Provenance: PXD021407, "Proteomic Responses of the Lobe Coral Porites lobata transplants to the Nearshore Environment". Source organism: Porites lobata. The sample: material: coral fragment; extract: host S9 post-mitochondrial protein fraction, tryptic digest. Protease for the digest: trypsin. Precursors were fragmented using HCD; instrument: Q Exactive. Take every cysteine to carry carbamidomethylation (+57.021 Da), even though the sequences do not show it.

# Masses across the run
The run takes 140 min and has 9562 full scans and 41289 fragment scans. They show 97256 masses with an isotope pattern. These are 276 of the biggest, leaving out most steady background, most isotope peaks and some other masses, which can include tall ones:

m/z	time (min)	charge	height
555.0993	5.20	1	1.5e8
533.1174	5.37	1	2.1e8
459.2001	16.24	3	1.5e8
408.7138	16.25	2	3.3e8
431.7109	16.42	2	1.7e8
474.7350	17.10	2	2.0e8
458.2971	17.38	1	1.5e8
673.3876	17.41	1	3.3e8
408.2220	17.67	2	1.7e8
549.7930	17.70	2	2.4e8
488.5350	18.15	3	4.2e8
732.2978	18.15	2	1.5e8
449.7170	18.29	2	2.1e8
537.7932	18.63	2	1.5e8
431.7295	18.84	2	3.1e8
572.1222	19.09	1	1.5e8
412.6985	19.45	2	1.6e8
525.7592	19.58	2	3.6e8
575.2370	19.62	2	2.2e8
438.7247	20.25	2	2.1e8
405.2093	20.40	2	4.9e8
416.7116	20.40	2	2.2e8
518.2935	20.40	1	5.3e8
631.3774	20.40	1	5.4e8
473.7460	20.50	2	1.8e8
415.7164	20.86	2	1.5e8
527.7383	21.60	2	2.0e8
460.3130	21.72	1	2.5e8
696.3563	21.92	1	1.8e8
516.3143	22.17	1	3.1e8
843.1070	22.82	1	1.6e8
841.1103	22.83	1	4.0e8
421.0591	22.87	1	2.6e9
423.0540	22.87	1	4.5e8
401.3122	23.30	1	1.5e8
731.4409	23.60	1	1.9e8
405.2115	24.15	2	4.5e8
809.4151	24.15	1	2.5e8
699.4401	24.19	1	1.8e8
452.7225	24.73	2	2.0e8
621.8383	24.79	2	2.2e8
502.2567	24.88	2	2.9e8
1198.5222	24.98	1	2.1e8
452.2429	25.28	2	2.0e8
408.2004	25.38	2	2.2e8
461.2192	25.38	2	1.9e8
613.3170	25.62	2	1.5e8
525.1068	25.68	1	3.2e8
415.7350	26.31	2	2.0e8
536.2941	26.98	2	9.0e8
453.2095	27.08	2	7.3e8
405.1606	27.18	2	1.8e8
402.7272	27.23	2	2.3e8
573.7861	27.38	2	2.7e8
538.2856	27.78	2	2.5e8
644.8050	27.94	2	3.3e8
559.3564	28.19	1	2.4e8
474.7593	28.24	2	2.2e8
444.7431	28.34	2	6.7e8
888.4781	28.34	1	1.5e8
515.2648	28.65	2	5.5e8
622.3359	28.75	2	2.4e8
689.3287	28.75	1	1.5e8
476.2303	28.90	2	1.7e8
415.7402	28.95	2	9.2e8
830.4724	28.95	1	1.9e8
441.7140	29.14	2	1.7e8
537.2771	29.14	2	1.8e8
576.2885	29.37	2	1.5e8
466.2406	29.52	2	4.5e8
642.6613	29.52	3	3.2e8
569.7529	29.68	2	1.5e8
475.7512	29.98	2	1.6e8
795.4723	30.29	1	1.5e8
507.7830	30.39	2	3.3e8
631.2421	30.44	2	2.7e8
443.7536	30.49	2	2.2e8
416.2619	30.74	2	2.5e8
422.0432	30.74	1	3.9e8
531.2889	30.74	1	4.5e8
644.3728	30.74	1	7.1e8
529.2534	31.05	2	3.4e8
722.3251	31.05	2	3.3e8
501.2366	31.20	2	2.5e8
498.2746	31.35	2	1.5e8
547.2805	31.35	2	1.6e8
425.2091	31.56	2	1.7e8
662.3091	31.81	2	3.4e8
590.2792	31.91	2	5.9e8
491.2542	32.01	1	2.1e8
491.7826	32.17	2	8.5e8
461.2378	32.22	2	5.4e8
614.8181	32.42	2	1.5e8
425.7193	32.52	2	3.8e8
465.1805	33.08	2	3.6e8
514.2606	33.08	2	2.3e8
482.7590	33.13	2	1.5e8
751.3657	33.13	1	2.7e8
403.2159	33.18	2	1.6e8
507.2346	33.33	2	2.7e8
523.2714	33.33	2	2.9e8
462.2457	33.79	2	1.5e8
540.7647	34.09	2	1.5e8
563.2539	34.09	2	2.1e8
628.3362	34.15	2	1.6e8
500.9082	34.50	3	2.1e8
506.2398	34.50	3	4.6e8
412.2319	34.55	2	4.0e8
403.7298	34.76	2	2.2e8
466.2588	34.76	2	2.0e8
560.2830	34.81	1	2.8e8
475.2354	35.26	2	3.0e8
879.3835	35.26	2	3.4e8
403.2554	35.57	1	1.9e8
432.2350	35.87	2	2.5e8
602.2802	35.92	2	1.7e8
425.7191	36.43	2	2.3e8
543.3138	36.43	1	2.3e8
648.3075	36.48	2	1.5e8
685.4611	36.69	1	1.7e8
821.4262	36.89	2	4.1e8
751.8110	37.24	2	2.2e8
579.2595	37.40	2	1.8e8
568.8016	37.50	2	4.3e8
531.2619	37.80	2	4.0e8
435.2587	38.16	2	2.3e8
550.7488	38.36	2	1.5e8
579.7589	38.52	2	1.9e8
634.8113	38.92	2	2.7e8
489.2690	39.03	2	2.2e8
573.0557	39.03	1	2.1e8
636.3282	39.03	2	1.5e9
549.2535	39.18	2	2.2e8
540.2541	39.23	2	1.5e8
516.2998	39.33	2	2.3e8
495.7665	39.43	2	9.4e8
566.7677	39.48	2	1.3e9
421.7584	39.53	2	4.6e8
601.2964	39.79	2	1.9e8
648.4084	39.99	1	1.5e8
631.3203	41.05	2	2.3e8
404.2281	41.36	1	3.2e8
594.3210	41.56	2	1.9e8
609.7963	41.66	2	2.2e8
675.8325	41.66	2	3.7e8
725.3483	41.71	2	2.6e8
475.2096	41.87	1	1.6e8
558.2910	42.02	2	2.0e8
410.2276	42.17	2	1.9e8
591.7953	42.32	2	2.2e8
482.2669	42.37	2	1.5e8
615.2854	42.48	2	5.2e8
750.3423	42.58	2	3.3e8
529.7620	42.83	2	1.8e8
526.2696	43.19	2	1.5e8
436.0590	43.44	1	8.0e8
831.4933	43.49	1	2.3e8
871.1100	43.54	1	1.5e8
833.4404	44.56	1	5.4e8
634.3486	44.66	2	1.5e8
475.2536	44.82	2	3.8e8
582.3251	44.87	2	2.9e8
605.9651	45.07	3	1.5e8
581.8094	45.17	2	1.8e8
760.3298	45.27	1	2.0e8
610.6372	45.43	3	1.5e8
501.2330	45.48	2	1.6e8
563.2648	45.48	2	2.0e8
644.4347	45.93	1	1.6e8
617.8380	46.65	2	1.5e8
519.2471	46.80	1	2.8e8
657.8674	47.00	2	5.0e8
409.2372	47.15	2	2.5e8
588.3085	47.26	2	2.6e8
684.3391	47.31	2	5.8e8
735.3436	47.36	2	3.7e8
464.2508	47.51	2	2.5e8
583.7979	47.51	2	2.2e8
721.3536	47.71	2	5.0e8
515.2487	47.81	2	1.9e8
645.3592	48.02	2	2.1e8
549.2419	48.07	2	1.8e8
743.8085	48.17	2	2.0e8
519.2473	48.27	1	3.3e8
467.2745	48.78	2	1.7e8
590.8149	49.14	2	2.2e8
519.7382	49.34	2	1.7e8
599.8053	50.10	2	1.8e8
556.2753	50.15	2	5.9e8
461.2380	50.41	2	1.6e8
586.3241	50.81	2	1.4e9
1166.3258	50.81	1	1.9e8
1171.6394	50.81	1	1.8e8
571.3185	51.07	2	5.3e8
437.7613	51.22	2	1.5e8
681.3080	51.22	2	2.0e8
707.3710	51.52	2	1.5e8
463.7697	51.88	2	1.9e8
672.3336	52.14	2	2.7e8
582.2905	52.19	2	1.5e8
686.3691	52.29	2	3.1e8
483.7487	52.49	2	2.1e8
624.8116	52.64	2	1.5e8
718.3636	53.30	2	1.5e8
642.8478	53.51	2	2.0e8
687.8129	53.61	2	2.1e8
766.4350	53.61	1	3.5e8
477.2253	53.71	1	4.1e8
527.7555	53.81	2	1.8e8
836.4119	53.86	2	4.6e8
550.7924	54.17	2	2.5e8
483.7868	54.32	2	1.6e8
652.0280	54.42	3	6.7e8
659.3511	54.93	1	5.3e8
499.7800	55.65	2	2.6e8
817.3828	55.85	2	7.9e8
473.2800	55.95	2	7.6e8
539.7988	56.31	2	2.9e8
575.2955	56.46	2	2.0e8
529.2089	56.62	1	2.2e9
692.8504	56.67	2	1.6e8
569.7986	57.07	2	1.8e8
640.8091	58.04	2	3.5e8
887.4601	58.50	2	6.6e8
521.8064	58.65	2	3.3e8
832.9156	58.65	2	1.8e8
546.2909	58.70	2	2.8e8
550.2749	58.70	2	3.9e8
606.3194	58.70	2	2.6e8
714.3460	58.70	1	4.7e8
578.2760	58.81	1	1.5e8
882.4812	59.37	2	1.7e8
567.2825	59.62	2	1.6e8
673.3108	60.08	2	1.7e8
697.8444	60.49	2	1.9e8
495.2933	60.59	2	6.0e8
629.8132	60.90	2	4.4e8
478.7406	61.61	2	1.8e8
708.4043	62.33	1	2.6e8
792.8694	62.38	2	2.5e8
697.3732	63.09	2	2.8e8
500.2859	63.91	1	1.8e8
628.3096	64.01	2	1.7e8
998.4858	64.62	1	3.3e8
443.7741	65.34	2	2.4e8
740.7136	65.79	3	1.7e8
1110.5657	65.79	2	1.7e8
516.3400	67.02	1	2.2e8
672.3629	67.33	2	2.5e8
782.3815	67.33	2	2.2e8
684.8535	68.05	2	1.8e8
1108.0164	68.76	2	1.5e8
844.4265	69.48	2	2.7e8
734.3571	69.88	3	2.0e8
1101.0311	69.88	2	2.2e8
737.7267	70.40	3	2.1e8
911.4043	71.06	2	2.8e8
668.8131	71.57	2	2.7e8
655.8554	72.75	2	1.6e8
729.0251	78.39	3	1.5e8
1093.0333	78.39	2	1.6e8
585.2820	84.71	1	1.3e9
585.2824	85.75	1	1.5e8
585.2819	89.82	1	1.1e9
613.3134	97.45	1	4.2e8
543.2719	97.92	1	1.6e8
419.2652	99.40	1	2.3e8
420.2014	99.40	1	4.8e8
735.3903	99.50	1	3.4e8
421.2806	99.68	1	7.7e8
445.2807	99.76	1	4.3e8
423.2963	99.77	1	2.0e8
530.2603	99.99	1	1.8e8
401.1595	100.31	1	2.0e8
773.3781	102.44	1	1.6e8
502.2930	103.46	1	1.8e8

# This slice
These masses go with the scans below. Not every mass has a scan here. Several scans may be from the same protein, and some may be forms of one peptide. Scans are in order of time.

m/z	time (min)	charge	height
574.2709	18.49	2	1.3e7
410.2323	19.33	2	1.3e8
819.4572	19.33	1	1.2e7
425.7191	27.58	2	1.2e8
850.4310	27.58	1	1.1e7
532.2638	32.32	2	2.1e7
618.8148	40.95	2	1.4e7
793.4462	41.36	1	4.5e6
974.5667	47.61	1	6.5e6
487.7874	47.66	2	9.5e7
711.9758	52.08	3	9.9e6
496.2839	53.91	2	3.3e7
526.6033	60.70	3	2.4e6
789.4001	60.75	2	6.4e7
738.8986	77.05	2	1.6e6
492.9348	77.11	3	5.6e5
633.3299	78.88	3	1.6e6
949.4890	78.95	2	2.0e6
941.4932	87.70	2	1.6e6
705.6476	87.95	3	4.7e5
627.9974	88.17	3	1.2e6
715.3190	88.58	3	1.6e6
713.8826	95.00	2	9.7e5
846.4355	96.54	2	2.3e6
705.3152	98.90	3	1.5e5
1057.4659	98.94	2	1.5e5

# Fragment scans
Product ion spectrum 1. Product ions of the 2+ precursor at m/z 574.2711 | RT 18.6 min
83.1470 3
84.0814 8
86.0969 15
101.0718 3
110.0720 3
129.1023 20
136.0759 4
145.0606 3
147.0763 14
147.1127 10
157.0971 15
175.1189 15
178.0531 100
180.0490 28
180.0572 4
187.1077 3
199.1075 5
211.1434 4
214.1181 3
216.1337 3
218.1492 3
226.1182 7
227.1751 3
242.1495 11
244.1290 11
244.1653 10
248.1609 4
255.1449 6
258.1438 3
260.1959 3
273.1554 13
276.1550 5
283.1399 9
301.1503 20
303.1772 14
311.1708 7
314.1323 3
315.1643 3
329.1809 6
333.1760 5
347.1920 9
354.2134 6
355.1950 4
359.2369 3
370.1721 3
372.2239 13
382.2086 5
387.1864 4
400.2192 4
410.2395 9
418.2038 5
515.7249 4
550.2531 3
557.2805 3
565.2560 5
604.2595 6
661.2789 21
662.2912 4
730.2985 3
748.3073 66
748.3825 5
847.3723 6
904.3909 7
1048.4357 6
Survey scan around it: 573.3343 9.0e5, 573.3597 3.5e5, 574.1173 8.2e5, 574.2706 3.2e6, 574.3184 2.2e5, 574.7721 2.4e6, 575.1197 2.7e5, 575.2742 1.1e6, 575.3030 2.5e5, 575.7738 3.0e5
Interpreted peaks: 175.1189 y1 +R | 303.1772 y3 +GA | 418.2038 y4 +D | 157.0971 b2 +VG | 244.1290 b3 +S | 301.1503 b4 +G | 400.2192 b5 +V | 515.7249 y12-H2O++ | 226.1182 b3-H2O | 283.1399 b4-H2O | 382.2086 b5-H2O | 129.1023 a2 | 216.1337 a3 | 273.1554 a4 | 372.2239 a5
Sequences that fit:
1) VGSGVSGGEDGAR, 99%

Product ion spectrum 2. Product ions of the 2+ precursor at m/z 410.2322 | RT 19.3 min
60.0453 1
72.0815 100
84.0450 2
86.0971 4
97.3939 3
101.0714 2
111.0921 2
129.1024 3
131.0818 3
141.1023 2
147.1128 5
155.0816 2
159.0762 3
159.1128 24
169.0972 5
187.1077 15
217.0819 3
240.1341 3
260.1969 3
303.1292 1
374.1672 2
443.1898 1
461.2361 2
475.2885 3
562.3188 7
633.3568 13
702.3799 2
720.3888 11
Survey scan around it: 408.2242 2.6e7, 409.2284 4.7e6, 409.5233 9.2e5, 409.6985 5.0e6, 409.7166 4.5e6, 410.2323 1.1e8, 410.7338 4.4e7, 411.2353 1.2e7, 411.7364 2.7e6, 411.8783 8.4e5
Interpreted peaks: 147.1128 y1 +K | 260.1969 y2 +L | 475.2885 y4 +SQ | 562.3188 y5 +S | 633.3568 y6 +A | 720.3888 y7 +S | 187.1077 b2 +VS | 129.1024 y1-H2O | 702.3799 y7-H2O | 169.0972 b2-H2O | 240.1341 b3-H2O | 159.1128 a2 | 131.0818 internal SA-CO | 159.0762 internal SA | 303.1292 internal SSQ | 374.1672 internal ASSQ | 60.0453 imm(S) | 72.0815 imm(V) | 84.0450 imm(Q-NH3) | 86.0971 imm(L/I) | 101.0714 imm(Q)
Sequences that fit:
1) VSASSQLK, 99%

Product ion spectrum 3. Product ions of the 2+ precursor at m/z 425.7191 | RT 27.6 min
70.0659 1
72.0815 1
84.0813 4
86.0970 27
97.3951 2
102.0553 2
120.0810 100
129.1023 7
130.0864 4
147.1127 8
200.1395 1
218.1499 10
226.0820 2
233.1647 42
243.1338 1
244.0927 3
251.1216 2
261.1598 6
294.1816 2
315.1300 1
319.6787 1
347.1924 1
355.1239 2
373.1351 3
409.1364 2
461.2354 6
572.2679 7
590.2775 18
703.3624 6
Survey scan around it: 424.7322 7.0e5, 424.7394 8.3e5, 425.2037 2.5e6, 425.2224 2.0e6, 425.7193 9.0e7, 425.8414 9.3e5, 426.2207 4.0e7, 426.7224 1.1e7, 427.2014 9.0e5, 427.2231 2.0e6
Interpreted peaks: 147.1127 y1 +K | 218.1499 y2 +A | 347.1924 y3 +E | 461.2354 y4 +N | 590.2775 y5 +E | 703.3624 y6 +L | 261.1598 b2 +FL | 129.1023 y1-H2O | 130.0864 y1-NH3 | 200.1395 y2-H2O | 572.2679 y5-H2O | 233.1647 a2 | 226.0820 internal EN-H2O | 243.1338 internal LE | 244.0927 internal EN | 315.1300 internal NEA | 355.1239 internal ENE-H2O | 373.1351 internal ENE | 84.0813 imm(K-NH3) | 86.0970 imm(L/I) | 102.0553 imm(E) | 120.0810 imm(F)
Sequences that fit:
1) FLENEAK, 99%

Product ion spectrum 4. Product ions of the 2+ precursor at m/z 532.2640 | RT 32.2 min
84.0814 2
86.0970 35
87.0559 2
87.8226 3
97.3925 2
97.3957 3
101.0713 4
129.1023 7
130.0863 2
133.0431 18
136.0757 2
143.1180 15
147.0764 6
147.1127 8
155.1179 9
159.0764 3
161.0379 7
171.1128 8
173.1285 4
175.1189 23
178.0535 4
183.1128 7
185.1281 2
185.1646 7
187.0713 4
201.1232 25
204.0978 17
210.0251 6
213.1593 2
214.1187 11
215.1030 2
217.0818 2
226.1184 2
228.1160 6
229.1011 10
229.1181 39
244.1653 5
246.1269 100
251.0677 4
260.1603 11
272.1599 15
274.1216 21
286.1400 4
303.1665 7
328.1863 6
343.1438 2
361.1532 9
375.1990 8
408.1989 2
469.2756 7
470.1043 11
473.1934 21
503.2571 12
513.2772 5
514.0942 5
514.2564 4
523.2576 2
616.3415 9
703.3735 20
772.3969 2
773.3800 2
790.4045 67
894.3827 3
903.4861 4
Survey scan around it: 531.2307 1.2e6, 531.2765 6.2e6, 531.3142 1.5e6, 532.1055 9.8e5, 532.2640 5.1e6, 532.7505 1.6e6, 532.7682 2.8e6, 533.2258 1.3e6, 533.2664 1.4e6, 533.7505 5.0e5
Interpreted peaks: 175.1189 y1 +R | 375.1990 y3 +AE | 503.2571 y4 +Q | 616.3415 y5 +L | 703.3735 y6 +S | 790.4045 y7 +S | 903.4861 y8 +L | 274.1216 b2 +CL | 361.1532 b3 +S | 772.3969 y7-H2O | 773.3800 y7-NH3 | 343.1438 b3-H2O | 133.0431 a1 | 246.1269 a2 | 523.2576 parent-H2O++ | 173.1285 internal LS-CO | 183.1128 internal LS-H2O | 201.1232 internal LS | 86.0970 imm(L/I) | 101.0713 imm(Q)
Sequences that fit:
1) CLSSLQAER, 99%

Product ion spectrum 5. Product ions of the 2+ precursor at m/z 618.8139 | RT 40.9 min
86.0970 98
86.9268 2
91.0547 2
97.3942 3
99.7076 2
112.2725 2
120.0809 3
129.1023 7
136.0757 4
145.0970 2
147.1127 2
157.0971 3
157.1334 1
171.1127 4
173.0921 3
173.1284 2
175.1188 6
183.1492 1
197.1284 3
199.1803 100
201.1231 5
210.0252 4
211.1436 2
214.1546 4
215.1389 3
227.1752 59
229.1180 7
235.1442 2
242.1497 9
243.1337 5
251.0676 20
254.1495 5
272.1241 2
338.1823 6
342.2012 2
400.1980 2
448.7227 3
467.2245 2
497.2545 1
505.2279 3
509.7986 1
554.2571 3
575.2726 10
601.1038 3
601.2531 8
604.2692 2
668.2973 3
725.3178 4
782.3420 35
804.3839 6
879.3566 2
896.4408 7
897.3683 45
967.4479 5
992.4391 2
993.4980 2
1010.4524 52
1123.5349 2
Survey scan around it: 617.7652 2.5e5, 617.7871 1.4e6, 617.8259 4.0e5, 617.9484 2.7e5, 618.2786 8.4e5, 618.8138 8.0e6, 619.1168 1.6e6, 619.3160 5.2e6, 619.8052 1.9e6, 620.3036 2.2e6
Interpreted peaks: 175.1188 y1 +R | 338.1823 y2 +Y | 467.2245 y3 +E | 554.2571 y4 +S | 668.2973 y5 +N | 725.3178 y6 +G | 782.3420 y7 +G | 897.3683 y8 +D | 1010.4524 y9 +I | 1123.5349 y10 +I | 227.1752 b2 +II | 879.3566 y8-H2O | 992.4391 y9-H2O | 199.1803 a2 | 201.1231 internal ID-CO | 229.1180 internal ID | 342.2012 internal IID | 86.0970 imm(L/I) | 136.0757 imm(Y)
Sequences that fit:
1) IIIDGGNSEYR, 99%

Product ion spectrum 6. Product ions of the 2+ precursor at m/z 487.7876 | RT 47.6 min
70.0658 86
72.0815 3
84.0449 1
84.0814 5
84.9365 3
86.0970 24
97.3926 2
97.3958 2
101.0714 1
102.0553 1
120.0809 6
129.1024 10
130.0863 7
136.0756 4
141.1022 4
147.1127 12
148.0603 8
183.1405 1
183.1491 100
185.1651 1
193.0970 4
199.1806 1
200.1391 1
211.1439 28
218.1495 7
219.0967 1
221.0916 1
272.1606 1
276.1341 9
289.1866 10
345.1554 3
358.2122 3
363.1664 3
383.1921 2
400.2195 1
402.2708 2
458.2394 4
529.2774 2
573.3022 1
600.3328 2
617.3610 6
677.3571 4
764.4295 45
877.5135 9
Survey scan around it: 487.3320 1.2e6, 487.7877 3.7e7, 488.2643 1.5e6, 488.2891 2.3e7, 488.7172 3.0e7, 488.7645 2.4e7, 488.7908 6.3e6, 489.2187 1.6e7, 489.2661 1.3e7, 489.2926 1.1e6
Interpreted peaks: 147.1127 y1 +K | 218.1495 y2 +A | 289.1866 y3 +A | 402.2708 y4 +I | 617.3610 y6 +QS | 764.4295 y7 +F | 877.5135 y8 +I | 211.1439 b2 +PI | 358.2122 b3 +F | 573.3022 b5 +QS | 129.1024 y1-H2O | 130.0863 y1-NH3 | 200.1391 y2-H2O | 272.1606 y3-NH3 | 600.3328 y6-NH3 | 183.1491 a2 | 276.1341 internal FQ | 345.1554 internal FQS-H2O | 363.1664 internal FQS | 400.2195 internal QSIA | 70.0658 imm(P) | 84.0449 imm(Q-NH3) | 84.0814 imm(K-NH3) | 86.0970 imm(L/I) | 101.0714 imm(Q) | 120.0809 imm(F)
Sequences that fit:
1) PIFQSIAAK, 99%

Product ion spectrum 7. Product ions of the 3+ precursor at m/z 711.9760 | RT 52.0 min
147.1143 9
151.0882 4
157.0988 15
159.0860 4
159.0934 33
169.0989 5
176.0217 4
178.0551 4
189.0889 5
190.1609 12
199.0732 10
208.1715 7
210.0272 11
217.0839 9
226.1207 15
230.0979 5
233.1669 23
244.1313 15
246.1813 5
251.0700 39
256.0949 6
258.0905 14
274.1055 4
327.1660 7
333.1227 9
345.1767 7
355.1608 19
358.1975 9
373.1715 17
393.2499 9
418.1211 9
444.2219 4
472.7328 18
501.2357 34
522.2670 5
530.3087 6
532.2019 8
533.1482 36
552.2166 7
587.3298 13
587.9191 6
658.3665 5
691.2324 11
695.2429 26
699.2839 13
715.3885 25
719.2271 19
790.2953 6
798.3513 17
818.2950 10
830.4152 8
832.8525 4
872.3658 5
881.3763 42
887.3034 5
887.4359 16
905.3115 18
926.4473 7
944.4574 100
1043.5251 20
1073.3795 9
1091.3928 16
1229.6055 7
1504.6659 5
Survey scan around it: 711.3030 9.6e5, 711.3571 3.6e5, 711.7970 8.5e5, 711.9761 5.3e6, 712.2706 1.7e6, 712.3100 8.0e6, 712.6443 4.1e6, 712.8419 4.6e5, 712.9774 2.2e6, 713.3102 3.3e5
Interpreted peaks: 147.1143 y1 +K | 246.1813 y2 +V | 393.2499 y3 +F | 530.3087 y4 +H | 587.3298 y5 +G | 658.3665 y6 +A | 715.3885 y7 +G | 358.1975 y7++ | 830.4152 y8 +D | 887.4359 y9 +G | 444.2219 y9++ | 944.4574 y10 +G | 472.7328 y10++ | 1043.5251 y11 +V | 522.2670 y11++ | 1229.6055 y12 +W | 1504.6659 y14 +CD | 832.8525 y15++ +C | 881.3763 y16++ +P | 157.0988 b2 +VG | 244.1313 b3 +S | 373.1715 b4 +E | 905.3115 b8 | 1091.3928 b9 +W | 926.4473 y10-H2O | 872.3658 y16-H2O++ | 226.1207 b3-H2O | 355.1608 b4-H2O | 887.3034 b8-H2O | 1073.3795 b9-H2O | 345.1767 a4 | 189.0889 internal SE-CO | 199.0732 internal SE-H2O | 217.0839 internal SE | 230.0979 internal PC-CO | 256.0949 internal GSE-H2O | 258.0905 internal PC | 274.1055 internal GSE | 418.1211 internal PCC | 533.1482 internal PCCD | 719.2271 internal PCCDW | 818.2950 internal PCCDWV | 159.0934 imm(W)
Sequences that fit:
1) VGSEPCCDWVGGDGAGHFVK, 99%

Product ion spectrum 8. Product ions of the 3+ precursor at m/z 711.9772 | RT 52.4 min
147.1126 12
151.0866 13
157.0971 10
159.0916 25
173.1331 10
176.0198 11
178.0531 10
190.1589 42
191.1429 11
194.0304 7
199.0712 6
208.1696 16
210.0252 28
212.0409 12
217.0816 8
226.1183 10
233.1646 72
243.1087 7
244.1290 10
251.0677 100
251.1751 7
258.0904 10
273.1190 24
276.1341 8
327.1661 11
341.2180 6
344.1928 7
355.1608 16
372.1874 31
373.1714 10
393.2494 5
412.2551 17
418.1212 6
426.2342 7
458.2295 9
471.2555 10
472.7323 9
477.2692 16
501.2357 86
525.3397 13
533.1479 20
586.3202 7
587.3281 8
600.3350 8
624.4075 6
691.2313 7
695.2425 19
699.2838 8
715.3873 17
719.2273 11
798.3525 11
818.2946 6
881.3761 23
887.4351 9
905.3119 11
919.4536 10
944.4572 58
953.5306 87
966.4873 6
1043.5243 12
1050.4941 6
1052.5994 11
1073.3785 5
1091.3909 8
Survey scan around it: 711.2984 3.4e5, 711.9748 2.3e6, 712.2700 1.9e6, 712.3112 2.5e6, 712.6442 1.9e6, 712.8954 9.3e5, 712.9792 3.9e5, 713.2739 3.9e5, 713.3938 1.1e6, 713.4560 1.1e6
The same precursor as scan 7 and at about the same time. The peaks in common include scan 7's y3, y5, y7, y9, y10, y10++, y11 and y16++.
Interpreted peaks: 147.1126 y1 +K | 393.2494 y3 +FV | 587.3281 y5 +GH | 715.3873 y7 +GA | 887.4351 y9 +GD | 944.4572 y10 +G | 472.7323 y10++ | 1043.5243 y11 +V | 881.3761 y16++ | 157.0971 b2 +VG | 244.1290 b3 +S | 373.1714 b4 +E | 905.3119 b8 | 1091.3909 b9 +W | 226.1183 b3-H2O | 355.1608 b4-H2O | 1073.3785 b9-H2O | 418.1212 internal PCC | 533.1479 internal PCCD | 719.2273 internal PCCDW | 818.2946 internal PCCDWV | 159.0916 imm(W)
Sequences that fit:
1) VGSEPCCDWVGGDGAGHFVK, 99%

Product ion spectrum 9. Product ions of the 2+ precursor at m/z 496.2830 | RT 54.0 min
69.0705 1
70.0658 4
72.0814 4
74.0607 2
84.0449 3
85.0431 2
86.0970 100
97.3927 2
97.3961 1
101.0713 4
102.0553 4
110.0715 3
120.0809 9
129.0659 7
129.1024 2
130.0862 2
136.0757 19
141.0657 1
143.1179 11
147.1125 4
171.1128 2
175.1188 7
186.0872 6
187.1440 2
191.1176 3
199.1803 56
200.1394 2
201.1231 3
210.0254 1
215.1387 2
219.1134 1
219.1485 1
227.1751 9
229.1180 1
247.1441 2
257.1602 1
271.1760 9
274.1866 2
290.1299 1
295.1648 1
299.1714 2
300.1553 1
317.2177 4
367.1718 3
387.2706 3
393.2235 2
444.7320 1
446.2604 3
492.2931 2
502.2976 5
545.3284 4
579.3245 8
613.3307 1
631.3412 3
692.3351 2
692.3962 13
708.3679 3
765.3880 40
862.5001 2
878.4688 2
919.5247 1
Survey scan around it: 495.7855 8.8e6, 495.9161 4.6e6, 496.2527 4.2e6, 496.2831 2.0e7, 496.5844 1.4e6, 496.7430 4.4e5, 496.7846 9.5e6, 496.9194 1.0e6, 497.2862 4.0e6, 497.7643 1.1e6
Interpreted peaks: 175.1188 y1 +R | 393.2235 y3 +FA | 492.2931 y4 +V | 579.3245 y5 +S | 708.3679 y6 +E | 765.3880 y7 +G | 878.4688 y8 +I | 227.1751 b2 +LI | 199.1803 a2 | 143.1179 internal IG-CO | 171.1128 internal IG | 191.1176 internal FA-CO | 219.1134 internal FA | 219.1485 internal VF-CO | 247.1441 internal VF | 300.1553 internal IGE | 72.0814 imm(V) | 84.0449 imm(E-H2O) | 86.0970 imm(L/I) | 102.0553 imm(E) | 120.0809 imm(F)
Sequences that fit:
1) LIGESVFAR, 99%

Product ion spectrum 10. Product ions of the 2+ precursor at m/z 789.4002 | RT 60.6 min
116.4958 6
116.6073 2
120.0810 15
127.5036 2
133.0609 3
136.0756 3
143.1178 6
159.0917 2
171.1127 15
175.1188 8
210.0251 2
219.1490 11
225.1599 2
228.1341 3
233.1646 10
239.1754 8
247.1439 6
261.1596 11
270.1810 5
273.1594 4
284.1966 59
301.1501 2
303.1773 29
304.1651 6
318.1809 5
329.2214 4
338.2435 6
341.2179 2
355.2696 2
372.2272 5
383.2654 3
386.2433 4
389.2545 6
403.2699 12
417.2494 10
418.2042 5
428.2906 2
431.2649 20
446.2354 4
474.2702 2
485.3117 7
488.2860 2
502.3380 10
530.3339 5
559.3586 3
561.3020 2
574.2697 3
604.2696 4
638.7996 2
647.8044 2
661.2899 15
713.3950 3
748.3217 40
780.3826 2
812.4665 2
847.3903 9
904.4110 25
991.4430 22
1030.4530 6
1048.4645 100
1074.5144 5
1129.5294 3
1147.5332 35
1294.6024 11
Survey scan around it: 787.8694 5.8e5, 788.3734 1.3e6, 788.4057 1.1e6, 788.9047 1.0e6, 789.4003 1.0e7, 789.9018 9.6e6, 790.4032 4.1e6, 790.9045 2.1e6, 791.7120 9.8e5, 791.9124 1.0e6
Against scan 1, this peptide measures about 430.26 Da heavier. Shared peaks include that scan's y1, y3 and y4.
Interpreted peaks: 175.1188 y1 +R | 303.1773 y3 +GA | 418.2042 y4 +D | 604.2696 y6 +GE | 661.2899 y7 +G | 748.3217 y8 +S | 847.3903 y9 +V | 904.4110 y10 +G | 991.4430 y11 +S | 1048.4645 y12 +G | 1147.5332 y13 +V | 574.2697 y13++ | 1294.6024 y14 +F | 647.8044 y14++ | 171.1127 b2 +GL | 284.1966 b3 +L | 431.2649 b4 +F | 530.3339 b5 +V | 1030.4530 y12-H2O | 1129.5294 y13-H2O | 638.7996 y14-H2O++ | 713.3950 b8-H2O | 812.4665 b9-H2O | 143.1178 a2 | 403.2699 a4 | 502.3380 a5 | 219.1490 internal FV-CO | 233.1646 internal LF-CO | 247.1439 internal FV | 261.1596 internal LF | 301.1501 internal VGSG | 304.1651 internal FVG | 417.2494 internal LFVG | 120.0810 imm(F)
Sequences that fit:
1) GLLFVGSGVSGGEDGAR, 99%

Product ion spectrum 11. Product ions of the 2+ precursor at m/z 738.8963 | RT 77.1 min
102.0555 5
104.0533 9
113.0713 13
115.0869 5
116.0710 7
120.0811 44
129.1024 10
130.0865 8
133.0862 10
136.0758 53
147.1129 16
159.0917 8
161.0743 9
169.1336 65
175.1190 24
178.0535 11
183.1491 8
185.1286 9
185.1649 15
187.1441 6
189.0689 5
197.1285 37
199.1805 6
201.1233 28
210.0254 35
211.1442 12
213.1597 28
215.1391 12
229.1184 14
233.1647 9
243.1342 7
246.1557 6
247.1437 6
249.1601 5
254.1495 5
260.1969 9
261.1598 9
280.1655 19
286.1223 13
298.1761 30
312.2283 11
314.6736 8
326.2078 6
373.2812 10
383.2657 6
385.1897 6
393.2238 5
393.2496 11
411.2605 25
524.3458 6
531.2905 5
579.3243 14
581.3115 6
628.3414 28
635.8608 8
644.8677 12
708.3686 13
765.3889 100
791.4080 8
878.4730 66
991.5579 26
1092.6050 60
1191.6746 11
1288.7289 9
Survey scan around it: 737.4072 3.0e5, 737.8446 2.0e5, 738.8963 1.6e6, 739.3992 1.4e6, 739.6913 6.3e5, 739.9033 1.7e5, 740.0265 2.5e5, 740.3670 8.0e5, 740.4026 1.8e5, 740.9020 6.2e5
Against scan 9, the neutral mass is about 485.23 Da heavier. Shared peaks include that scan's y1, y3, y5, y6, y7 and y8.
Interpreted peaks: 175.1190 y1 +R | 246.1557 y2 +A | 393.2238 y3 +F | 579.3243 y5 +SV | 708.3686 y6 +E | 765.3889 y7 +G | 878.4730 y8 +I | 991.5579 y9 +L | 1092.6050 y10 +T | 1191.6746 y11 +V | 1288.7289 y12 +P | 644.8677 y12++ | 189.0689 b2 +GM | 286.1223 b3 +P | 385.1897 b4 +V | 635.8608 y12-H2O++ | 581.3115 b6-H2O | 161.0743 a2 | 169.1336 internal PV-CO | 187.1441 internal TL-CO | 197.1285 internal PV | 201.1233 internal VT | 215.1391 internal TL | 247.1437 internal VF | 280.1655 internal PVT-H2O | 298.1761 internal PVT | 411.2605 internal PVTL | 524.3458 internal PVTLI | 102.0555 imm(E) | 104.0533 imm(M) | 120.0811 imm(F)
Sequences that fit:
1) GMPVTLIGESVFAR, 99%

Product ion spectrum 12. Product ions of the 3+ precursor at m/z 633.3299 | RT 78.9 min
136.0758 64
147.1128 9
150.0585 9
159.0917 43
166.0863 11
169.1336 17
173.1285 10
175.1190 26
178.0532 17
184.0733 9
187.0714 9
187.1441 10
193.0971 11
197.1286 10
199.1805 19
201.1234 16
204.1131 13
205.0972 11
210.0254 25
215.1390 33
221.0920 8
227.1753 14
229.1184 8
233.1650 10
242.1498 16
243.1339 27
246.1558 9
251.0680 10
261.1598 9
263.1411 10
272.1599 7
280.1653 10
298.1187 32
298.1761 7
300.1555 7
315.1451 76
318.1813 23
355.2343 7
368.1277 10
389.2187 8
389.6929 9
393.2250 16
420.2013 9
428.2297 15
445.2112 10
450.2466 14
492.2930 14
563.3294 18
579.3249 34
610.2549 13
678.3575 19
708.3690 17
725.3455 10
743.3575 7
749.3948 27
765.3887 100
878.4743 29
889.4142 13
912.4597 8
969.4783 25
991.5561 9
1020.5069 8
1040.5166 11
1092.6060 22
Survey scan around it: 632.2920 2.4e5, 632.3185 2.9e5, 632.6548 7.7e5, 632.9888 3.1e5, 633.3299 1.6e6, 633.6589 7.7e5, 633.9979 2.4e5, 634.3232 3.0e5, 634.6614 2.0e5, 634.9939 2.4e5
Compared with scan 11, this peptide measures about 421.19 Da heavier. The peaks in common include scan 11's y2, y3, y5, y6, y7, y8, y9 and y10. Moved by the same mass: scan 11's b2 to 610.2549 (b5 here).
Interpreted peaks: 175.1190 y1 +R | 246.1558 y2 +A | 393.2250 y3 +F | 492.2930 y4 +V | 579.3249 y5 +S | 708.3690 y6 +E | 765.3887 y7 +G | 878.4743 y8 +I | 991.5561 y9 +L | 1092.6060 y10 +T | 243.1339 b2 +LE | 610.2549 b5 +YGM(ox) | 1020.5069 b9 | 445.2112 b4-H2O | 889.4142 b8-H2O | 215.1390 a2 | 280.1653 internal PVT-H2O | 298.1761 internal PVT | 300.1555 internal IGE | 318.1813 internal VFA | 368.1277 internal YGM(ox) | 136.0758 imm(Y)
Sequences that fit:
1) LEYGM(ox)PVTLIGESVFAR, 95%

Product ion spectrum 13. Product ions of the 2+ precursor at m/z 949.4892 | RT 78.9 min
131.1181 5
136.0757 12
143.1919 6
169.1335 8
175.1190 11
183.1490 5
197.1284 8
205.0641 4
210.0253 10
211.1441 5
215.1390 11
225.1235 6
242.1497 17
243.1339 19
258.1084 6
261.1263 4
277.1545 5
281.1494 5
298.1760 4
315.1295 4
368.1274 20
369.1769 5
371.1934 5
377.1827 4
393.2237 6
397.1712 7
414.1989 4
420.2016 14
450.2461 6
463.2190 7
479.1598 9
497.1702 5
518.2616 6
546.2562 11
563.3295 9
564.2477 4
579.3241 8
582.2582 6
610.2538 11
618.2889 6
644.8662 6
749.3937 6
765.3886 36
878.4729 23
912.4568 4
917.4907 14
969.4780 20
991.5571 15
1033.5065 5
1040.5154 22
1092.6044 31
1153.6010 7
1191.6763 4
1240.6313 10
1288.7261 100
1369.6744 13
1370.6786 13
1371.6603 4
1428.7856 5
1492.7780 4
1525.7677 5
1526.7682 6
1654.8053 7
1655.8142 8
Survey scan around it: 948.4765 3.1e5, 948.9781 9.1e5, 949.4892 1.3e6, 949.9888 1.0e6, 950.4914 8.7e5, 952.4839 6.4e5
The same neutral mass as scan 12, at another charge and at about the same time. The peaks in common include scan 12's b5, y1, y3, y5, y7, y8, y9 and y10.
Interpreted peaks: 175.1190 y1 +R | 393.2237 y3 +FA | 579.3241 y5 +SV | 765.3886 y7 +GE | 878.4729 y8 +I | 991.5571 y9 +L | 1092.6044 y10 +T | 1191.6763 y11 +V | 1288.7261 y12 +P | 644.8662 y12++ | 1492.7780 y14 +GM(ox) | 243.1339 b2 +LE | 463.2190 b4 +YG | 610.2538 b5 +M(ox) | 1428.7856 y14-CH4SO | 225.1235 b2-H2O | 546.2562 b5-CH4SO | 215.1390 a2 | 582.2582 a5 | 917.4907 parent-CH4SO++ | 169.1335 internal PV-CO | 197.1284 internal PV | 205.0641 internal GM(ox) | 298.1760 internal PVT | 368.1274 internal YGM(ox) | 497.1702 internal EYGM(ox) | 136.0757 imm(Y)
Sequences that fit:
1) LEYGM(ox)PVTLIGESVFAR, 99%

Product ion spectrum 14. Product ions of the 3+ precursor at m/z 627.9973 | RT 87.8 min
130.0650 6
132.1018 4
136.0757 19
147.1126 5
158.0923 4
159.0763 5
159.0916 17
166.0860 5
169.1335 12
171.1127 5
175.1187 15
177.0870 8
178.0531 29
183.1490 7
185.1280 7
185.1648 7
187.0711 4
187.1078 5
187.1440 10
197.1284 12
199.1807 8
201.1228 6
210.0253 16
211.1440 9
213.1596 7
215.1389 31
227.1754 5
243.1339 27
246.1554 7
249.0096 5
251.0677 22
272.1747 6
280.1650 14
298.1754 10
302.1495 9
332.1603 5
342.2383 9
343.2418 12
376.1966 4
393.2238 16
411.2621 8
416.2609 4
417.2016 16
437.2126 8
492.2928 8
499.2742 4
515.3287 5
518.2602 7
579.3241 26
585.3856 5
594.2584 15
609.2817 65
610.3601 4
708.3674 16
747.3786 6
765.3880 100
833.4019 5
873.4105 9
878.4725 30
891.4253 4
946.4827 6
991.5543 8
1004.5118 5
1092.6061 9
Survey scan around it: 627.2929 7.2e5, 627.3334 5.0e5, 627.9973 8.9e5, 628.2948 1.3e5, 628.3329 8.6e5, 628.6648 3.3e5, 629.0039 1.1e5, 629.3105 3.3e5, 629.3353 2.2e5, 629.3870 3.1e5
Against scan 13, the neutral mass is about 15.99 Da lighter. Recurring here: scan 13's b2, y1, y3, y5, y7, y8, y9 and y10. Moved by the same mass: scan 13's b5 to 594.2584.
Interpreted peaks: 175.1187 y1 +R | 246.1554 y2 +A | 393.2238 y3 +F | 492.2928 y4 +V | 579.3241 y5 +S | 708.3674 y6 +E | 765.3880 y7 +G | 878.4725 y8 +I | 991.5543 y9 +L | 1092.6061 y10 +T | 243.1339 b2 +LE | 594.2584 b5 +YGM | 891.4253 b8 +PVT | 1004.5118 b9 +L | 158.0923 y1-NH3 | 376.1966 y3-NH3 | 747.3786 y7-H2O | 873.4105 b8-H2O | 215.1389 a2 | 159.0763 internal GE-CO | 169.1335 internal PV-CO | 171.1127 internal IG | 187.0711 internal GE | 187.1078 internal SV | 197.1284 internal PV | 199.1807 internal LI-CO | 201.1228 internal VT | 227.1754 internal LI | 280.1650 internal PVT-H2O | 298.1754 internal PVT | 411.2621 internal PVTL | 136.0757 imm(Y)
Sequences that fit:
1) LEYGMPVTLIGESVFAR, 99%

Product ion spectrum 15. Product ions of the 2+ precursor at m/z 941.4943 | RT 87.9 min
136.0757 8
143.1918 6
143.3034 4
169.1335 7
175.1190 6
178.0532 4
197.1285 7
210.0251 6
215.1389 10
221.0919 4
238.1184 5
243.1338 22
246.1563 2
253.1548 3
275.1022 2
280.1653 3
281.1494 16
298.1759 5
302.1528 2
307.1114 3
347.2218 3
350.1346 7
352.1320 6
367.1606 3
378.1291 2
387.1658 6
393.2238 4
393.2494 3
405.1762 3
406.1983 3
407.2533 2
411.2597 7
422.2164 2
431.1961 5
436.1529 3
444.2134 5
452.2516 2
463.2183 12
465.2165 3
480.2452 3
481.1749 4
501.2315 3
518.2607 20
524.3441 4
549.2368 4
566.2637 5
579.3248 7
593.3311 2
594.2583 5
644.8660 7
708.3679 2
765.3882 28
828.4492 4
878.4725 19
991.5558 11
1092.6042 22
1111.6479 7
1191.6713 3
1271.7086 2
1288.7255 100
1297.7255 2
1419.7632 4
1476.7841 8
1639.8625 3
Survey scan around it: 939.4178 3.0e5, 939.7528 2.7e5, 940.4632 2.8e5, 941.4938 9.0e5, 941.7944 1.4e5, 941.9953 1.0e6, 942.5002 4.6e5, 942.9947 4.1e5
The same neutral mass as scan 14, at another charge and at about the same time. Shared peaks include that scan's y2, y3, y5, y6, y7, y8, y9 and y10.
Interpreted peaks: 175.1190 y1 +R | 246.1563 y2 +A | 393.2238 y3 +F | 579.3248 y5 +SV | 708.3679 y6 +E | 765.3882 y7 +G | 878.4725 y8 +I | 991.5558 y9 +L | 1092.6042 y10 +T | 1191.6713 y11 +V | 1288.7255 y12 +P | 644.8660 y12++ | 1419.7632 y13 +M | 1476.7841 y14 +G | 1639.8625 y15 +Y | 243.1338 b2 +LE | 406.1983 b3 +Y | 463.2183 b4 +G | 594.2583 b5 +M | 1271.7086 y12-NH3 | 215.1389 a2 | 566.2637 a5 | 169.1335 internal PV-CO | 197.1285 internal PV | 221.0919 internal YG | 280.1653 internal PVT-H2O | 298.1759 internal PVT | 350.1346 internal EYG | 352.1320 internal YGM | 411.2597 internal PVTL | 481.1749 internal EYGM | 524.3441 internal PVTLI | 136.0757 imm(Y)
Sequences that fit:
1) LEYGMPVTLIGESVFAR, 99%

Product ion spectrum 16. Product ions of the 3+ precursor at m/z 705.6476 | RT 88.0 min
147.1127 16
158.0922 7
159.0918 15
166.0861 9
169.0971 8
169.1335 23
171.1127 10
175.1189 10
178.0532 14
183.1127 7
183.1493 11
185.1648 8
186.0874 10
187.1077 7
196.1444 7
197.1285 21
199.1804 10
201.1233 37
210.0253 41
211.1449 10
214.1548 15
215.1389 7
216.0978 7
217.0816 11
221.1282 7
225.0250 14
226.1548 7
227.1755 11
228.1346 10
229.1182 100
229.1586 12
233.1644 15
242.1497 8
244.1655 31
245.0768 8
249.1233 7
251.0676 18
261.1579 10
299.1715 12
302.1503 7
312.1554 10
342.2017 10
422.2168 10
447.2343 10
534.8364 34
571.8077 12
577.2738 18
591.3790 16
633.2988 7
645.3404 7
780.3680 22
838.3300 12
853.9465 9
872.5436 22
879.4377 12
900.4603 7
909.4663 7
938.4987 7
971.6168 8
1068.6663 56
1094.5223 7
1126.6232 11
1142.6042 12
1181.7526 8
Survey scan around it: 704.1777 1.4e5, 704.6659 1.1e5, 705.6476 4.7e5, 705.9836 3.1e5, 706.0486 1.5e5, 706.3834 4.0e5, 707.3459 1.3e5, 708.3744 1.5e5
Interpreted peaks: 147.1127 y1 +K | 261.1579 y2 +N | 447.2343 y3 +W | 633.2988 y5 +AD | 780.3680 y6 +F | 879.4377 y7 +V | 1094.5223 y9 +SQ | 186.0874 b2 +NA | 299.1715 b3 +L | 158.0922 a2 | 159.0918 imm(W)
Sequences that fit:
1) NALGMSADEMSQVFADWNK with an M+1 precursor, 90%

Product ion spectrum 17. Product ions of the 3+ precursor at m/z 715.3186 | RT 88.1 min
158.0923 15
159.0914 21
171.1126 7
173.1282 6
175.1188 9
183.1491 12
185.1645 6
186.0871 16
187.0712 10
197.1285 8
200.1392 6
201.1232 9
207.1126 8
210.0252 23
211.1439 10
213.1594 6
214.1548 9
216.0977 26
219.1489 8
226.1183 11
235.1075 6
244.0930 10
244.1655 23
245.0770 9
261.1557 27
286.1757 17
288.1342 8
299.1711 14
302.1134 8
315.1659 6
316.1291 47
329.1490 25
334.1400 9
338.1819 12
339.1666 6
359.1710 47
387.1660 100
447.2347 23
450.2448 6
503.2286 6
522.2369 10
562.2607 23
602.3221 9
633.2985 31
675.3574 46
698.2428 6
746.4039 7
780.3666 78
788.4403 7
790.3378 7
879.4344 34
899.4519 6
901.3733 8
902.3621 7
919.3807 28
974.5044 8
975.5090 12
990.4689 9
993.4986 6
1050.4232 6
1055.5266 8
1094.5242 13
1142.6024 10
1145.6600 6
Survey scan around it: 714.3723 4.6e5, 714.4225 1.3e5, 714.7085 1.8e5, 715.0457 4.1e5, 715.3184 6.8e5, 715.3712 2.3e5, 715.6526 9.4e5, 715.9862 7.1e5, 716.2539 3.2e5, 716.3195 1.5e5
Interpreted peaks: none made
Sequences that fit: unassigned

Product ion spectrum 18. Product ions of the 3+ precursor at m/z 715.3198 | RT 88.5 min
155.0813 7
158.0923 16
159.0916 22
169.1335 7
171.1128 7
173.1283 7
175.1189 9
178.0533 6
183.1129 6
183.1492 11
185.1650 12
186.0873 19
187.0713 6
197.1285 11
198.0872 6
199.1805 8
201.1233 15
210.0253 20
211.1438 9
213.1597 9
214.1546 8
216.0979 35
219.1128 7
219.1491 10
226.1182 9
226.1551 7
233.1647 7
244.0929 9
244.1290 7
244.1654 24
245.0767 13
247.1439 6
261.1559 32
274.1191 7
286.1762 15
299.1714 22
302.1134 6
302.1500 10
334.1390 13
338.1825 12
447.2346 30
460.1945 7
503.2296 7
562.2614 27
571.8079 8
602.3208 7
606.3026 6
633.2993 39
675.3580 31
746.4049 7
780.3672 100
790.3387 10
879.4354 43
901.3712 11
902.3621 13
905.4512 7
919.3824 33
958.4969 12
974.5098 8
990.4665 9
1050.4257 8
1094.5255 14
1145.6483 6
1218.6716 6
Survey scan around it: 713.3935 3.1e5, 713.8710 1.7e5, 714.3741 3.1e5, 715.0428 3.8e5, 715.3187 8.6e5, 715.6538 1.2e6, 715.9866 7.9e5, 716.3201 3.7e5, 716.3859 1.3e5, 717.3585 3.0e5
Interpreted peaks: none made
Sequences that fit: no confident match

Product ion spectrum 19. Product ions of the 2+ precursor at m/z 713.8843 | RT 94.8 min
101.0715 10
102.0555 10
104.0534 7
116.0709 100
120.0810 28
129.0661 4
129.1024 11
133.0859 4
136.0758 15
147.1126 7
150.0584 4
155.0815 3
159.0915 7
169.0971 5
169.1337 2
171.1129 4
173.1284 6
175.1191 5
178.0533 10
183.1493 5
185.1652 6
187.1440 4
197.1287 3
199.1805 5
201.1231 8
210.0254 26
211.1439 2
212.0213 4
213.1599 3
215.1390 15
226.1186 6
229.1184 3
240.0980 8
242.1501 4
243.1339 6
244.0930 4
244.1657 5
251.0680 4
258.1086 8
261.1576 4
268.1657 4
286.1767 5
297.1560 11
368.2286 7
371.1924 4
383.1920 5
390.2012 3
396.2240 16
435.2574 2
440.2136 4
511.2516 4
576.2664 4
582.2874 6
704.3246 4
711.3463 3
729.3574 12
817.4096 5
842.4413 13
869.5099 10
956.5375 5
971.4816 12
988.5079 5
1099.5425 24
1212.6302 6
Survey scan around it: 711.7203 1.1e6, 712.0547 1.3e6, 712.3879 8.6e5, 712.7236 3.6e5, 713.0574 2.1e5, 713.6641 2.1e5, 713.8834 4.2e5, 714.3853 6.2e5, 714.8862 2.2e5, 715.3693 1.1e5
Interpreted peaks: 116.0709 y1 +P | 215.1390 y2 +V | 129.0661 b2 +AG | 226.1186 b3 +P | 297.1560 b4 +A | 396.2240 b5 +V | 511.2516 b6 +D | 582.2874 b7 +A | 729.3574 b8 +F | 842.4413 b9 +I | 971.4816 b10 +E | 1099.5425 b11 +Q | 1212.6302 b12 +L | 197.1287 y2-H2O | 711.3463 b8-H2O | 101.0715 a2 | 368.2286 a5 | 155.0815 internal GP | 169.0971 internal PA | 171.1129 internal AV | 185.1652 internal LV-CO | 213.1599 internal LV | 240.0980 internal EQ-H2O | 242.1501 internal QL | 243.1339 internal IE | 258.1086 internal EQ | 261.1576 internal FI | 268.1657 internal PAV | 371.1924 internal IEQ | 383.1920 internal PAVD | 390.2012 internal FIE | 102.0555 imm(E) | 120.0810 imm(F)
Sequences that fit:
1) AGPAVDAFIEQLVP, 99%

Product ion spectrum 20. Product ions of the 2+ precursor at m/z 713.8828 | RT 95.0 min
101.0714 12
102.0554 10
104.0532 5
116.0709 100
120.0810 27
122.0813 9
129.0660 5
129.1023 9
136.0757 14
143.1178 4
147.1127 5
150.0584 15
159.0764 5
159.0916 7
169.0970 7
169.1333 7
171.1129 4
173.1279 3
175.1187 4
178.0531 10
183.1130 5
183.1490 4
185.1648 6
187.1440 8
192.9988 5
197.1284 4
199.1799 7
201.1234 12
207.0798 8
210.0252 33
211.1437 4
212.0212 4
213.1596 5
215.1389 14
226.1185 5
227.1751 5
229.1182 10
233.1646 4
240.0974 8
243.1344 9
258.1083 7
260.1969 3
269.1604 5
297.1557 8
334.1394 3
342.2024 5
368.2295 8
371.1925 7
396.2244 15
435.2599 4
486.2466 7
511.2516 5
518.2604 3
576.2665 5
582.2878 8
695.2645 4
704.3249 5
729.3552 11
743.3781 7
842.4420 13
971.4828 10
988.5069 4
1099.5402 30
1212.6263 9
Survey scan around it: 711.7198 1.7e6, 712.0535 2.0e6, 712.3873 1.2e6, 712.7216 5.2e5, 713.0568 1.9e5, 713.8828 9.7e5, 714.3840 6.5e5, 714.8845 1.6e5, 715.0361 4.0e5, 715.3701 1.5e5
The same precursor as scan 19 and at about the same time. Shared peaks include scan 19's b7, b8, b9, b10, b11, b12, y1 and y2.
Interpreted peaks: 116.0709 y1 +P | 215.1389 y2 +V | 129.0660 b2 +AG | 226.1185 b3 +P | 297.1557 b4 +A | 396.2244 b5 +V | 511.2516 b6 +D | 582.2878 b7 +A | 729.3552 b8 +F | 842.4420 b9 +I | 971.4828 b10 +E | 1099.5402 b11 +Q | 1212.6263 b12 +L | 197.1284 y2-H2O | 101.0714 a2 | 269.1604 a4 | 368.2295 a5 | 143.1178 internal AV-CO | 169.0970 internal PA | 171.1129 internal AV | 185.1648 internal LV-CO | 213.1596 internal LV | 240.0974 internal EQ-H2O | 243.1344 internal IE | 258.1083 internal EQ | 334.1394 internal DAF | 371.1925 internal IEQ | 518.2604 internal FIEQ | 102.0554 imm(E) | 120.0810 imm(F)
Sequences that fit:
1) AGPAVDAFIEQLVP, 99%

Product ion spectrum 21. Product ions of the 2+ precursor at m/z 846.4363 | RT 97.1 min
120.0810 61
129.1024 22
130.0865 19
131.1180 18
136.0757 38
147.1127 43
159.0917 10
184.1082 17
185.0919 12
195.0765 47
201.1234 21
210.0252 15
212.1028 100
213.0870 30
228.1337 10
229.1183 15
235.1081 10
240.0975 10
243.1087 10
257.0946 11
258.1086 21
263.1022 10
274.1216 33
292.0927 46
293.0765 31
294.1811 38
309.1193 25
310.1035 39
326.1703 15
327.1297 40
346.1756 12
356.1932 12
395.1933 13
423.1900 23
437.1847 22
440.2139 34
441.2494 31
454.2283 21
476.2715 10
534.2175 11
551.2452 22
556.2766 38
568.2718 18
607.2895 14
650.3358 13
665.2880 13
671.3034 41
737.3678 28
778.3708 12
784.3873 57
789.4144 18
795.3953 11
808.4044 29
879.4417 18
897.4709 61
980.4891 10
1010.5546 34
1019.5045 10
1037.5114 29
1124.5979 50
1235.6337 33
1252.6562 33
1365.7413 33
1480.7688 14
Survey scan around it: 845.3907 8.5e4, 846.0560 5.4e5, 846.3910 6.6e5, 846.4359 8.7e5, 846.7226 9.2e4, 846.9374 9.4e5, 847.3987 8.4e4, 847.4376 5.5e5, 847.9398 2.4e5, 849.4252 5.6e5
Interpreted peaks: 147.1127 y1 +K | 294.1811 y2 +F | 441.2494 y3 +F | 556.2766 y4 +D | 671.3034 y5 +D | 784.3873 y6 +L | 897.4709 y7 +L | 1010.5546 y8 +L | 1124.5979 y9 +N | 1252.6562 y10 +Q | 1365.7413 y11 +L | 1480.7688 y12 +D | 789.4144 y13++ +P | 212.1028 b2 +NP | 327.1297 b3 +D | 440.2139 b4 +L | 568.2718 b5 +Q | 795.3953 b7 +NL | 129.1024 y1-H2O | 130.0865 y1-NH3 | 1235.6337 y10-NH3 | 195.0765 b2-NH3 | 309.1193 b3-H2O | 310.1035 b3-NH3 | 423.1900 b4-NH3 | 551.2452 b5-NH3 | 665.2880 b6-NH3 | 778.3708 b7-NH3 | 184.1082 a2 | 185.0919 internal PD-CO | 201.1234 internal DL-CO | 213.0870 internal PD | 228.1337 internal NL | 229.1183 internal DL | 235.1081 internal DF-CO | 243.1087 internal QN | 263.1022 internal DF | 326.1703 internal PDL | 356.1932 internal LQN | 454.2283 internal PDLQ | 120.0810 imm(F)
Sequences that fit:
1) NPDLQNLLLDDFFK, 99%

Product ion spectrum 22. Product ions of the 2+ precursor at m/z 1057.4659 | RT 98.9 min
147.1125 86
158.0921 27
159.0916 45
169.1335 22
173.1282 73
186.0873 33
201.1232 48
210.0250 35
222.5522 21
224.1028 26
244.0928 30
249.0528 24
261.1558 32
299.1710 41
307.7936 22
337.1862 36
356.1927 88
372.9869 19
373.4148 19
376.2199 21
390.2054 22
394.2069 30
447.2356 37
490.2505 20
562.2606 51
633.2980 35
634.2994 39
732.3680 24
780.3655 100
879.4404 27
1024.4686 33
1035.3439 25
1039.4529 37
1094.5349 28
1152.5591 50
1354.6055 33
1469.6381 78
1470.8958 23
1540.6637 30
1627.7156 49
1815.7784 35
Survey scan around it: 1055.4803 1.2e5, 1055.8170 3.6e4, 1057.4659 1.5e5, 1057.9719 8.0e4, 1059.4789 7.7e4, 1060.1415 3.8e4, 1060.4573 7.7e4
Interpreted peaks: 147.1125 y1 +K | 261.1558 y2 +N | 447.2356 y3 +W | 562.2606 y4 +D | 633.2980 y5 +A | 780.3655 y6 +F | 879.4404 y7 +V | 1094.5349 y9 +SQ | 1354.6055 y11 +EM | 1469.6381 y12 +D | 1540.6637 y13 +A | 1627.7156 y14 +S | 1815.7784 y16 +GM | 186.0873 b2 +NA | 299.1710 b3 +L | 356.1927 b4 +G | 158.0921 a2 | 159.0916 imm(W)
Sequences that fit:
1) NALGMSADEMSQVFADWNK, 99%

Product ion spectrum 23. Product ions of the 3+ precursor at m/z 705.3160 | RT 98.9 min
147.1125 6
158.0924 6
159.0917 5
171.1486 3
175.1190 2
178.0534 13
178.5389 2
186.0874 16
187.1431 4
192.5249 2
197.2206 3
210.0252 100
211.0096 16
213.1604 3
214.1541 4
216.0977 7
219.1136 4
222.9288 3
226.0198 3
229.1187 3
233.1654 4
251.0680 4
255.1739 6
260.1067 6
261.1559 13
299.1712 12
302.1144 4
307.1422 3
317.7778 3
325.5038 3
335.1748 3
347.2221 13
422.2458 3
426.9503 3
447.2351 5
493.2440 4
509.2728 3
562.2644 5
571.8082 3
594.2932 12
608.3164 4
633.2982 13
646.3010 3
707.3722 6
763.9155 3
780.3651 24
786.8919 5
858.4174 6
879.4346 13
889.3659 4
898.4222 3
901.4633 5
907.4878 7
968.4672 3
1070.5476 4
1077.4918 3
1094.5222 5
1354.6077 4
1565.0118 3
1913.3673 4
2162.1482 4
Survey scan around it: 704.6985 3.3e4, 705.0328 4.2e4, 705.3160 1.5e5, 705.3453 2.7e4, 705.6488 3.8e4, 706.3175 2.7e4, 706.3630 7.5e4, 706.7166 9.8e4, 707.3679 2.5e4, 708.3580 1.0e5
Same neutral mass as scan 22, at another charge and at about the same time. Recurring here: that scan's y2, y3, y4, y5, y6, y7, y9 and y11.
Interpreted peaks: 147.1125 y1 +K | 261.1559 y2 +N | 447.2351 y3 +W | 562.2644 y4 +D | 633.2982 y5 +A | 780.3651 y6 +F | 879.4346 y7 +V | 1094.5222 y9 +SQ | 1354.6077 y11 +EM | 186.0874 b2 +NA | 299.1712 b3 +L | 889.3659 b9 | 1077.4918 y9-NH3 | 158.0924 a2 | 159.0917 imm(W)
Sequences that fit:
1) NALGMSADEMSQVFADWNK, 99%

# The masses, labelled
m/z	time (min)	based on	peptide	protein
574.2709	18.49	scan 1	VGSGVSGGEDGAR	6-phosphogluconate dehydrogenase, decarboxylating (A0ABN8NX24)
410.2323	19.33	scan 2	VSASSQLK	6-phosphogluconate dehydrogenase, decarboxylating (A0ABN8NX24)
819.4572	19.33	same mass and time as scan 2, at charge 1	VSASSQLK	6-phosphogluconate dehydrogenase, decarboxylating (A0ABN8NX24)
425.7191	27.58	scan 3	FLENEAK	6-phosphogluconate dehydrogenase, decarboxylating (A0ABN8NX24)
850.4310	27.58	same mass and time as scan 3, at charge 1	FLENEAK	6-phosphogluconate dehydrogenase, decarboxylating (A0ABN8NX24)
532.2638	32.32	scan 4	CLSSLQAER	6-phosphogluconate dehydrogenase, decarboxylating (A0ABN8NX24)
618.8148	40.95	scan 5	IIIDGGNSEYR	6-phosphogluconate dehydrogenase, decarboxylating (A0ABN8NX24)
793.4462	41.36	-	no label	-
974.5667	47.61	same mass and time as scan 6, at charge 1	PIFQSIAAK	6-phosphogluconate dehydrogenase, decarboxylating (A0ABN8NX24)
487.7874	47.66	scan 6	PIFQSIAAK	6-phosphogluconate dehydrogenase, decarboxylating (A0ABN8NX24)
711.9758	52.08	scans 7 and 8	VGSEPCCDWVGGDGAGHFVK	6-phosphogluconate dehydrogenase, decarboxylating (A0ABN8NX24)
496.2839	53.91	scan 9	LIGESVFAR	6-phosphogluconate dehydrogenase, decarboxylating (A0ABN8NX24)
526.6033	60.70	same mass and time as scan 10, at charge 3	GLLFVGSGVSGGEDGAR	6-phosphogluconate dehydrogenase, decarboxylating (A0ABN8NX24)
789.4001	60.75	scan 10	GLLFVGSGVSGGEDGAR	6-phosphogluconate dehydrogenase, decarboxylating (A0ABN8NX24)
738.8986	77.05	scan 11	GMPVTLIGESVFAR	6-phosphogluconate dehydrogenase, decarboxylating (A0ABN8NX24)
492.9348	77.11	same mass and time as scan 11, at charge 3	GMPVTLIGESVFAR	6-phosphogluconate dehydrogenase, decarboxylating (A0ABN8NX24)
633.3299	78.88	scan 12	LEYGM(ox)PVTLIGESVFAR	6-phosphogluconate dehydrogenase, decarboxylating (A0ABN8NX24)
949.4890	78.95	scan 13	LEYGM(ox)PVTLIGESVFAR	6-phosphogluconate dehydrogenase, decarboxylating (A0ABN8NX24)
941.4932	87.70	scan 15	LEYGMPVTLIGESVFAR	6-phosphogluconate dehydrogenase, decarboxylating (A0ABN8NX24)
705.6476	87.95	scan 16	NALGMSADEMSQVFADWNK with an M+1 precursor	6-phosphogluconate dehydrogenase, decarboxylating (A0ABN8NX24)
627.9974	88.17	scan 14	LEYGMPVTLIGESVFAR	6-phosphogluconate dehydrogenase, decarboxylating (A0ABN8NX24)
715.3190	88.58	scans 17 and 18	no label	-
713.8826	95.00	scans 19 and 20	AGPAVDAFIEQLVP	6-phosphogluconate dehydrogenase, decarboxylating (A0ABN8NX24)
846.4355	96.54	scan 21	NPDLQNLLLDDFFK	6-phosphogluconate dehydrogenase, decarboxylating (A0ABN8NX24)
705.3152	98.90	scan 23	NALGMSADEMSQVFADWNK	6-phosphogluconate dehydrogenase, decarboxylating (A0ABN8NX24)
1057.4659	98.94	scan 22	NALGMSADEMSQVFADWNK	6-phosphogluconate dehydrogenase, decarboxylating (A0ABN8NX24)

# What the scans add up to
- Scans 1, 2, 3, 4, 5, 6, 7, 8, 9, 10, 11, 12, 13, 14, 15, 16, 19, 20, 21, 22 and 23: 14 peptides of 6-phosphogluconate dehydrogenase, decarboxylating (PLOB_00028950, A0ABN8NX24). These scans cover residues 80-86, 115-128, 135-145, 158-174, 193-221, 244-262, 309-342 and 420-433 of its 784 residues.